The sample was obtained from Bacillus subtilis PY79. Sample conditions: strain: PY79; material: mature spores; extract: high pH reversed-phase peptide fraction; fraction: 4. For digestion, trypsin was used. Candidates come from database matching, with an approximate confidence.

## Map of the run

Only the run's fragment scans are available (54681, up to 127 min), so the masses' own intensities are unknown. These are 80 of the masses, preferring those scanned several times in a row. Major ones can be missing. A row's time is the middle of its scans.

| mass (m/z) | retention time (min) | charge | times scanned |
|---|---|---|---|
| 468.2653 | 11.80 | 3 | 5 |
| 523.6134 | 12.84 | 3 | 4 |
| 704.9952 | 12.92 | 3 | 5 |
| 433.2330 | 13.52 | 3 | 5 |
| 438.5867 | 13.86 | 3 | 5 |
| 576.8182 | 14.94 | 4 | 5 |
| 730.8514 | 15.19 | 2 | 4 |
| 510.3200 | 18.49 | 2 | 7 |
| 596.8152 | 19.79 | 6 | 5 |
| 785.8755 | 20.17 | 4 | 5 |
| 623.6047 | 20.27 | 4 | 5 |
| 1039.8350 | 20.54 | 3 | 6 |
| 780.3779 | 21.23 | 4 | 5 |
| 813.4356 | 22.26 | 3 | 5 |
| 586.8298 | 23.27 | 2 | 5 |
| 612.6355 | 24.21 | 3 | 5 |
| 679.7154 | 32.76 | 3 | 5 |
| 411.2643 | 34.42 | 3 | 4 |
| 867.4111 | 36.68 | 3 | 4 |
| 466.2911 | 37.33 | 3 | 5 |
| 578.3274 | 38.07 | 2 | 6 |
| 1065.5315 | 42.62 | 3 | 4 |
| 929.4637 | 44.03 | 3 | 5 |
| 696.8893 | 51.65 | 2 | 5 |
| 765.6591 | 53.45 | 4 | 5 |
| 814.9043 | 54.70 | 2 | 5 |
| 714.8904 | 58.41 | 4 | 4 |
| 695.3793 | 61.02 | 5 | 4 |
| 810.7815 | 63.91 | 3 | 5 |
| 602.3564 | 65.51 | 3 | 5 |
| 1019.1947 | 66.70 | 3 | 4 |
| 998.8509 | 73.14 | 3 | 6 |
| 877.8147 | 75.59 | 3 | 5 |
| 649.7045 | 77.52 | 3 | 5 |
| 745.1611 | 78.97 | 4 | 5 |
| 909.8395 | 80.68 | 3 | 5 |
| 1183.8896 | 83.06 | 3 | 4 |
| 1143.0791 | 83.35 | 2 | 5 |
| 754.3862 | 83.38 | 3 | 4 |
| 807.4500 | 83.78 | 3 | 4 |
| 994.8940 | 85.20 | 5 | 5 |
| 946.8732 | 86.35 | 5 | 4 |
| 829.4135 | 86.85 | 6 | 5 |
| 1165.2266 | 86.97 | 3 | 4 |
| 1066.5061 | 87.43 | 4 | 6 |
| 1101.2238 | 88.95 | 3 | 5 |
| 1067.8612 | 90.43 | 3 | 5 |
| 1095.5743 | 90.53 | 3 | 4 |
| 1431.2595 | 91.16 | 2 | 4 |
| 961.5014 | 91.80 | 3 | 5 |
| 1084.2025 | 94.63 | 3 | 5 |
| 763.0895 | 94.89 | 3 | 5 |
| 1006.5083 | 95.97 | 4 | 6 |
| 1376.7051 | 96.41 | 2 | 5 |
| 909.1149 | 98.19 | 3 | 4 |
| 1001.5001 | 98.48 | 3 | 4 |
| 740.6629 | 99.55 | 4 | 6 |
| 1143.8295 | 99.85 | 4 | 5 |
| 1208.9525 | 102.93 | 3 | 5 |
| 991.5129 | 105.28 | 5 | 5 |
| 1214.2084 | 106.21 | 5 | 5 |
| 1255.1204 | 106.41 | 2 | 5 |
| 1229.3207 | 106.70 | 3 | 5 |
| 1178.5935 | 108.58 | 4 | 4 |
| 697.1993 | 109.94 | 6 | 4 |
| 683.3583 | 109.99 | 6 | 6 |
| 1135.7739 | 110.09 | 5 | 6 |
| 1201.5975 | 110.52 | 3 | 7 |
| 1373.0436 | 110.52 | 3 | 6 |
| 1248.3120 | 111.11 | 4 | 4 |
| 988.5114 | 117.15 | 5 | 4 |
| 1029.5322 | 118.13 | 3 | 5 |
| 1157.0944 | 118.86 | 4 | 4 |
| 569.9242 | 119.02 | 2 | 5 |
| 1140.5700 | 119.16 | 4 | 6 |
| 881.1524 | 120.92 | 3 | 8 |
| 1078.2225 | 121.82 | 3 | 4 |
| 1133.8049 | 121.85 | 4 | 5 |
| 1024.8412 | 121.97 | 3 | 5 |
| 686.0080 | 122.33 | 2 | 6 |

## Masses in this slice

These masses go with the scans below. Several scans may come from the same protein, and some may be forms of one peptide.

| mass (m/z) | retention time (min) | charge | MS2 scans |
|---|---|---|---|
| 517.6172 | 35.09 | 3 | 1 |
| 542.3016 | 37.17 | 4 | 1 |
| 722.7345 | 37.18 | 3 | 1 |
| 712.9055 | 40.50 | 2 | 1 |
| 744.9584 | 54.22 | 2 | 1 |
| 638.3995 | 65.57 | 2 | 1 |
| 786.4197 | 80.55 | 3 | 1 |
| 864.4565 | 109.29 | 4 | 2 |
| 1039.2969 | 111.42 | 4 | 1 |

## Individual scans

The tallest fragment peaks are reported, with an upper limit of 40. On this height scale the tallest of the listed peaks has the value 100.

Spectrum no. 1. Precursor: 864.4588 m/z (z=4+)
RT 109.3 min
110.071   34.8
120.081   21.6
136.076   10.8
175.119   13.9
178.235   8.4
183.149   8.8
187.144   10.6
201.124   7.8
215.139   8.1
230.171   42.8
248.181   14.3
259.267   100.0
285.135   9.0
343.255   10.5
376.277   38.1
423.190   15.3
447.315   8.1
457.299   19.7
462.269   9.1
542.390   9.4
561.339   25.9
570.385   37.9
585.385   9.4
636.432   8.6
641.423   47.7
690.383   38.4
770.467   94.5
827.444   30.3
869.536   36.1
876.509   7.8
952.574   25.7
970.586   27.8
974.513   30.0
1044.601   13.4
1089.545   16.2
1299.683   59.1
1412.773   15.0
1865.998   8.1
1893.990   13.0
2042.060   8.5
Candidates:
1. [TMT6plex]-LNLAEVTLTLDNDDHFLPIDFHEVSVTR with an M+2 precursor (very likely, 95%)
Annotated peaks:
110.071   34.8 immonium H
120.081   21.6 immonium F
136.076   10.8 n/a
175.119   13.9 y1
178.235   8.4 n/a
183.149   8.8 n/a
187.144   10.6 TL-CO internal
201.124   7.8 VT internal
215.139   8.1 TL internal
230.171   42.8 tag ion
248.181   14.3 n/a
259.267   100.0 n/a
285.135   9.0 HF internal
343.255   10.5 b1
376.277   38.1 n/a
423.190   15.3 n/a
447.315   8.1 n/a
457.299   19.7 b2
462.269   9.1 y4
542.390   9.4 a3
561.339   25.9 y5
570.385   37.9 b3
585.385   9.4 n/a
636.432   8.6 n/a
641.423   47.7 b4
690.383   38.4 y6
770.467   94.5 b5
827.444   30.3 y7
869.536   36.1 b6
876.509   7.8 n/a
952.574   25.7 b7-H2O
970.586   27.8 b7
974.513   30.0 y8
1044.601   13.4 n/a
1089.545   16.2 y9
1299.683   59.1 y11
1412.773   15.0 y12
1865.998   8.1 a15
1893.990   13.0 b15
2042.060   8.5 n/a

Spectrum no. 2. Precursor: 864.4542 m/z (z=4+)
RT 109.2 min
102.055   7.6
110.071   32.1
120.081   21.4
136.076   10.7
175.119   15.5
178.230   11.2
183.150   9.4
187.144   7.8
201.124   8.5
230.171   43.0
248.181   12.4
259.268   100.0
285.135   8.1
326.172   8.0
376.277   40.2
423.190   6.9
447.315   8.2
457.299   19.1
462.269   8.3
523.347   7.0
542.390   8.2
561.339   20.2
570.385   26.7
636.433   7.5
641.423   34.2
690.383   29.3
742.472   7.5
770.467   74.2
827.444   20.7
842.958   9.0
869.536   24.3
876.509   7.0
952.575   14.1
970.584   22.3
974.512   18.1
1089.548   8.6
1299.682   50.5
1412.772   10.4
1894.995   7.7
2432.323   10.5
Candidates:
1. [TMT6plex]-LNLAEVTLTLDNDDHFLPIDFHEVSVTR with an M+2 precursor (very likely, 90%)
2. [TMT6plex]-LNLAEVTLTLDN[Deamidated]DDHFLPIDFHEVSVTR with an M+1 precursor (long shot, 5%)
Annotated peaks, assuming the first:
102.055   7.6 immonium E
110.071   32.1 immonium H
120.081   21.4 immonium F
136.076   10.7 n/a
175.119   15.5 y1
178.230   11.2 n/a
183.150   9.4 n/a
187.144   7.8 n/a
201.124   8.5 VT internal
230.171   43.0 tag ion
248.181   12.4 n/a
259.268   100.0 n/a
285.135   8.1 HF internal
326.172   8.0 PID internal
376.277   40.2 n/a
423.190   6.9 n/a
447.315   8.2 n/a
457.299   19.1 b2
462.269   8.3 y4
523.347   7.0 n/a
542.390   8.2 a3
561.339   20.2 y5
570.385   26.7 b3
636.433   7.5 n/a
641.423   34.2 b4
690.383   29.3 y6
742.472   7.5 a5
770.467   74.2 b5
827.444   20.7 y7
842.958   9.0 n/a
869.536   24.3 b6
876.509   7.0 n/a
952.575   14.1 b7-H2O
970.584   22.3 b7
974.512   18.1 y8
1089.548   8.6 y9
1299.682   50.5 y11
1412.772   10.4 y12
1894.995   7.7 n/a
2432.323   10.5 n/a

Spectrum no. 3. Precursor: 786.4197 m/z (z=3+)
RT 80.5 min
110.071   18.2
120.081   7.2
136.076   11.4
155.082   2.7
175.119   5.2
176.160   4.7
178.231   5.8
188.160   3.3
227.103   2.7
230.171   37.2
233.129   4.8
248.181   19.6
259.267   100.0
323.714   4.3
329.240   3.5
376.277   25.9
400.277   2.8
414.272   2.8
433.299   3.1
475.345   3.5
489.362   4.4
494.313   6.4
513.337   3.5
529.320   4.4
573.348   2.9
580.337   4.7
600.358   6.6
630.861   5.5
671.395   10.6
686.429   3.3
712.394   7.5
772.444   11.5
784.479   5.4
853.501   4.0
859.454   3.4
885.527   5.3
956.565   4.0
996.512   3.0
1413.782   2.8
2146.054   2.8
Candidates: unknown

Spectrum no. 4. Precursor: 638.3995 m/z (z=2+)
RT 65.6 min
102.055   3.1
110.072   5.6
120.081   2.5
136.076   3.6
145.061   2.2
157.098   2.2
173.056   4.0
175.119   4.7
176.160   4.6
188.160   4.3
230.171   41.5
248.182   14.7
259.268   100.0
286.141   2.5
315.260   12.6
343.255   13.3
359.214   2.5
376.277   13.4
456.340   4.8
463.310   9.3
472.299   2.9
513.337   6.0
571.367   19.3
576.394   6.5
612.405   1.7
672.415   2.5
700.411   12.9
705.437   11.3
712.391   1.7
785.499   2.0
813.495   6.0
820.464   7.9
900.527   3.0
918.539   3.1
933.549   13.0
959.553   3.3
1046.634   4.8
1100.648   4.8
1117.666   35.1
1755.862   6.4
Candidates:
1. [TMT6plex]-ILDELSK[TMT6plex] (near certain, 99%)
Annotated peaks:
102.055   3.1 immonium E
110.072   5.6 n/a
120.081   2.5 n/a
136.076   3.6 n/a
145.061   2.2 n/a
157.098   2.2 n/a
173.056   4.0 n/a
175.119   4.7 n/a
176.160   4.6 n/a
188.160   4.3 n/a
230.171   41.5 tag ion
248.182   14.7 n/a
259.268   100.0 n/a
286.141   2.5 n/a
315.260   12.6 a1
343.255   13.3 b1
359.214   2.5 n/a
376.277   13.4 y1
456.340   4.8 b2
463.310   9.3 y2
472.299   2.9 n/a
513.337   6.0 n/a
571.367   19.3 b3
576.394   6.5 y3
612.405   1.7 n/a
672.415   2.5 a4
700.411   12.9 b4
705.437   11.3 y4
712.391   1.7 n/a
785.499   2.0 a5
813.495   6.0 b5
820.464   7.9 y5
900.527   3.0 b6
918.539   3.1 n/a
933.549   13.0 y6
959.553   3.3 n/a
1046.634   4.8 n/a
1100.648   4.8 n/a
1117.666   35.1 n/a
1755.862   6.4 n/a

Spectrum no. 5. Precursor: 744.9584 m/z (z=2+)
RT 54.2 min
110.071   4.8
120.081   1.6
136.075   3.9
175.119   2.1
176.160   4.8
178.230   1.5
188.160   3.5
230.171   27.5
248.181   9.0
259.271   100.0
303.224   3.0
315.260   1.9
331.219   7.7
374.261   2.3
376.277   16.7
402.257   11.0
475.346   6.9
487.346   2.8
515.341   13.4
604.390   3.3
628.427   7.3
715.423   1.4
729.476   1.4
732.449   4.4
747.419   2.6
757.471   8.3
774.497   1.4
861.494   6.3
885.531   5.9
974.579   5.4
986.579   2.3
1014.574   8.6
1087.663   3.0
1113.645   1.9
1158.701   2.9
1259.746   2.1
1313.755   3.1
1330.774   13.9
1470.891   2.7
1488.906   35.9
Candidates:
1. [TMT6plex]-TALLEQEVK[TMT6plex] (near certain, 99%)
Annotated peaks:
110.071   4.8 n/a
120.081   1.6 n/a
136.075   3.9 n/a
175.119   2.1 n/a
176.160   4.8 n/a
178.230   1.5 n/a
188.160   3.5 n/a
230.171   27.5 tag ion
248.181   9.0 n/a
259.271   100.0 n/a
303.224   3.0 a1
315.260   1.9 n/a
331.219   7.7 b1
374.261   2.3 a2
376.277   16.7 y1
402.257   11.0 b2
475.346   6.9 y2
487.346   2.8 a3
515.341   13.4 b3
604.390   3.3 y3
628.427   7.3 b4
715.423   1.4 y4-NH3
729.476   1.4 a5
732.449   4.4 y4
747.419   2.6 n/a
757.471   8.3 b5
774.497   1.4 n/a
861.494   6.3 y5
885.531   5.9 b6
974.579   5.4 y6
986.579   2.3 a7
1014.574   8.6 b7
1087.663   3.0 y7
1113.645   1.9 b8
1158.701   2.9 y8
1259.746   2.1 n/a
1313.755   3.1 n/a
1330.774   13.9 n/a
1470.891   2.7 n/a
1488.906   35.9 precursor

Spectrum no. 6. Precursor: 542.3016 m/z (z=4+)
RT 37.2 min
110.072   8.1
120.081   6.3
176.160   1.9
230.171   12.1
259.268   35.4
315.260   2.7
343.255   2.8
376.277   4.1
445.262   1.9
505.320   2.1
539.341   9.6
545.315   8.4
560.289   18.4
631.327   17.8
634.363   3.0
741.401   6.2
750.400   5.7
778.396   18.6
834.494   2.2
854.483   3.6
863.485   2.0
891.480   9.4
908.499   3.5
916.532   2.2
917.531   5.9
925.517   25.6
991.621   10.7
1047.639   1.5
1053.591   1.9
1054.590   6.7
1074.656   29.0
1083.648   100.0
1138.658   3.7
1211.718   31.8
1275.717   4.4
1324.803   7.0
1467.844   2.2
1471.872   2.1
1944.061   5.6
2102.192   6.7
Candidates:
1. [TMT6plex]-SQDAFLHM[Oxidation]K[TMT6plex]EEK[TMT6plex] (near certain, 99%)
Annotated peaks:
110.072   8.1 immonium H
120.081   6.3 immonium F
176.160   1.9 n/a
230.171   12.1 tag ion
259.268   35.4 n/a
315.260   2.7 n/a
343.255   2.8 n/a
376.277   4.1 y1
445.262   1.9 b2
505.320   2.1 y2
539.341   9.6 n/a
545.315   8.4 n/a
560.289   18.4 b3
631.327   17.8 b4
634.363   3.0 y3
741.401   6.2 n/a
750.400   5.7 a5
778.396   18.6 b5
834.494   2.2 n/a
854.483   3.6 n/a
863.485   2.0 a6
891.480   9.4 b6
908.499   3.5 n/a
916.532   2.2 n/a
917.531   5.9 n/a
925.517   25.6 n/a
991.621   10.7 y4
1047.639   1.5 n/a
1053.591   1.9 n/a
1054.590   6.7 n/a
1074.656   29.0 y5-CH4SO
1083.648   100.0 n/a
1138.658   3.7 y5
1211.718   31.8 y6-CH4SO
1275.717   4.4 y6
1324.803   7.0 y7-CH4SO
1467.844   2.2 n/a
1471.872   2.1 y8-CH4SO
1944.061   5.6 n/a
2102.192   6.7 n/a

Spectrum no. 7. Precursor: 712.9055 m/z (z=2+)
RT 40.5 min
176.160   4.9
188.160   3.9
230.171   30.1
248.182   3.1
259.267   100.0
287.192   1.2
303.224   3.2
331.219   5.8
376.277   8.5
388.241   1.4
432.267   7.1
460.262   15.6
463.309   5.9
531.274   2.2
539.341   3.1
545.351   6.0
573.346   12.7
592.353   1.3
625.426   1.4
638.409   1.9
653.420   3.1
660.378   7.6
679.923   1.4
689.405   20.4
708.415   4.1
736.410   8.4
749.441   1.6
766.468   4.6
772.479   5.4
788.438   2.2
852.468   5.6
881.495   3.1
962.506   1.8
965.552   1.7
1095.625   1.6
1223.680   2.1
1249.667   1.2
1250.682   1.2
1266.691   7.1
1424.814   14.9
Candidates:
1. [TMT6plex]-TELYPESK[TMT6plex] (near certain, 99%)
Annotated peaks:
176.160   4.9 n/a
188.160   3.9 n/a
230.171   30.1 tag ion
248.182   3.1 n/a
259.267   100.0 n/a
287.192   1.2 n/a
303.224   3.2 a1
331.219   5.8 b1
376.277   8.5 y1
388.241   1.4 n/a
432.267   7.1 a2
460.262   15.6 b2
463.309   5.9 y2
531.274   2.2 n/a
539.341   3.1 n/a
545.351   6.0 a3
573.346   12.7 b3
592.353   1.3 y3
625.426   1.4 n/a
638.409   1.9 n/a
653.420   3.1 n/a
660.378   7.6 n/a
679.923   1.4 n/a
689.405   20.4 y4
708.415   4.1 a4
736.410   8.4 b4
749.441   1.6 n/a
766.468   4.6 n/a
772.479   5.4 n/a
788.438   2.2 n/a
852.468   5.6 y5
881.495   3.1 n/a
962.506   1.8 b6
965.552   1.7 y6
1095.625   1.6 n/a
1223.680   2.1 n/a
1249.667   1.2 n/a
1250.682   1.2 n/a
1266.691   7.1 n/a
1424.814   14.9 precursor

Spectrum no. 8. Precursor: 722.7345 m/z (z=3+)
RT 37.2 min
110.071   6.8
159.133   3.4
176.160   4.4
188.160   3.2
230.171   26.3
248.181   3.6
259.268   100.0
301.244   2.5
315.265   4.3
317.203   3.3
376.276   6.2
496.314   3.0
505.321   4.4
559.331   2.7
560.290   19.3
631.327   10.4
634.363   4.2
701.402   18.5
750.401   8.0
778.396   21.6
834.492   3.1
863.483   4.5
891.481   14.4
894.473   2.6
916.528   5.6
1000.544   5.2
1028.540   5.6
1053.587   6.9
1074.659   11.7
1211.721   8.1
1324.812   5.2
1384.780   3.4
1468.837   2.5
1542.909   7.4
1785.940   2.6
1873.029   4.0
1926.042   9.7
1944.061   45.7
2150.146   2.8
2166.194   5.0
Same neutral mass as scan 6, in a different charge state and at about the same time. Shared peaks include scan 6's b3, b4, b5, b6, y1, y2 and y3.
Candidates:
1. [TMT6plex]-SQDAFLHM[Oxidation]K[TMT6plex]EEK[TMT6plex] (near certain, 99%)
Annotated peaks:
110.071   6.8 immonium H
159.133   3.4 n/a
176.160   4.4 n/a
188.160   3.2 n/a
230.171   26.3 tag ion
248.181   3.6 n/a
259.268   100.0 n/a
301.244   2.5 n/a
315.265   4.3 n/a
317.203   3.3 b1
376.276   6.2 y1
496.314   3.0 y4^2+
505.321   4.4 y2
559.331   2.7 n/a
560.290   19.3 b3
631.327   10.4 b4
634.363   4.2 y3
701.402   18.5 precursor-CH4SO^3+
750.401   8.0 a5
778.396   21.6 b5
834.492   3.1 n/a
863.483   4.5 a6
891.481   14.4 b6
894.473   2.6 n/a
916.528   5.6 n/a
1000.544   5.2 a7
1028.540   5.6 b7
1053.587   6.9 n/a
1074.659   11.7 y5-CH4SO
1211.721   8.1 y6-CH4SO
1324.812   5.2 y7-CH4SO
1384.780   3.4 n/a
1468.837   2.5 b9-CH4SO
1542.909   7.4 y9-CH4SO
1785.940   2.6 n/a
1873.029   4.0 n/a
1926.042   9.7 n/a
1944.061   45.7 n/a
2150.146   2.8 n/a
2166.194   5.0 precursor

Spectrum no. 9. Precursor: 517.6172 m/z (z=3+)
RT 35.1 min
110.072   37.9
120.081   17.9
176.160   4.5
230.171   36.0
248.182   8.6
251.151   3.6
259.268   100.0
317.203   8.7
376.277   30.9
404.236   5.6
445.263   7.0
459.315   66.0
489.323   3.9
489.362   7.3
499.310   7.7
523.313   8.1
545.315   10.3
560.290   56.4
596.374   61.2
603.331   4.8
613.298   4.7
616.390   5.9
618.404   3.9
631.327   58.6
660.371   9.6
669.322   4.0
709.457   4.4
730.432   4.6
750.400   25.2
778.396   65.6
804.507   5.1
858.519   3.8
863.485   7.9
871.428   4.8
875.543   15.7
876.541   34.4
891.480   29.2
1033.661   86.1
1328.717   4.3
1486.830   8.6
Against scan 6, the neutral mass is about 615.35 Da lighter. Shared peaks include that scan's b2, b3, b4, b5, b6 and y1. Shifted by that mass: scan 6's y5 to 523.313 (y2 here), y6 to 660.371 (y3 here).
Candidates:
1. [TMT6plex]-SQDAFLHM[Oxidation]K[TMT6plex] (near certain, 99%)
Annotated peaks:
110.072   37.9 immonium H
120.081   17.9 immonium F
176.160   4.5 n/a
230.171   36.0 tag ion
248.182   8.6 n/a
251.151   3.6 n/a
259.268   100.0 n/a
317.203   8.7 b1
376.277   30.9 y1
404.236   5.6 n/a
445.263   7.0 b2
459.315   66.0 y2-CH4SO
489.323   3.9 n/a
489.362   7.3 n/a
499.310   7.7 n/a
523.313   8.1 y2
545.315   10.3 n/a
560.290   56.4 b3
596.374   61.2 y3-CH4SO
603.331   4.8 a4
613.298   4.7 n/a
616.390   5.9 n/a
618.404   3.9 n/a
631.327   58.6 b4
660.371   9.6 y3
669.322   4.0 n/a
709.457   4.4 y4-CH4SO
730.432   4.6 n/a
750.400   25.2 a5
778.396   65.6 b5
804.507   5.1 n/a
858.519   3.8 n/a
863.485   7.9 a6
871.428   4.8 n/a
875.543   15.7 n/a
876.541   34.4 n/a
891.480   29.2 b6
1033.661   86.1 n/a
1328.717   4.3 n/a
1486.830   8.6 n/a

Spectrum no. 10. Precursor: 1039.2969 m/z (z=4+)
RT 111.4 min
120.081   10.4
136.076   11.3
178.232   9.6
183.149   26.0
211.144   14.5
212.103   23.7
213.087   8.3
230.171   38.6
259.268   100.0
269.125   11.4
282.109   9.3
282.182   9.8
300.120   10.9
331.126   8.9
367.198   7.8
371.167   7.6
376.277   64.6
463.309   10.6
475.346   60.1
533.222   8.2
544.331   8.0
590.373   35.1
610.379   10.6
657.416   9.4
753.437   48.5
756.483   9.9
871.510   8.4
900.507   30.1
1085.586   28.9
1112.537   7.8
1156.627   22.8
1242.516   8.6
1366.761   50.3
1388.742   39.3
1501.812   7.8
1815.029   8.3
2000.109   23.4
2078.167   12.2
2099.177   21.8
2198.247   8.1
Candidates: no confident match

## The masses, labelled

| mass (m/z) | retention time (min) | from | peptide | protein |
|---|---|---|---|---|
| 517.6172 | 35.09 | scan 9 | [TMT6plex]-SQDAFLHM[Oxidation]K[TMT6plex] | qoxB |
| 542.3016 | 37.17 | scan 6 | [TMT6plex]-SQDAFLHM[Oxidation]K[TMT6plex]EEK[TMT6plex] | qoxB |
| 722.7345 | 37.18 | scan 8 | [TMT6plex]-SQDAFLHM[Oxidation]K[TMT6plex]EEK[TMT6plex] | qoxB |
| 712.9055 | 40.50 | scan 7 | [TMT6plex]-TELYPESK[TMT6plex] | qoxB |
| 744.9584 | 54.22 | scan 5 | [TMT6plex]-TALLEQEVK[TMT6plex] | smc |
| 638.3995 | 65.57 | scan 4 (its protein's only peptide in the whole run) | [TMT6plex]-ILDELSK[TMT6plex] | lrpA (or a close relative) (rests on one peptide) |
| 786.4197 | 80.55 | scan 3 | not assigned | - |
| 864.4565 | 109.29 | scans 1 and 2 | [TMT6plex]-LNLAEVTLTLDNDDHFLPIDFHEVSVTR with an M+2 precursor | smc |
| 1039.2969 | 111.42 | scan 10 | not assigned | - |

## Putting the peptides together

- Scans 1, 2 and 5: 2 peptides of Chromosome partition protein Smc (smc, P51834). These scans cover residues 75-102 and 693-701 of its 1186 residues.
- Scans 6, 7, 8 and 9: 3 peptides of Quinol oxidase subunit 1 (qoxB, P34956). These scans cover residues 557-576 of its 649 residues.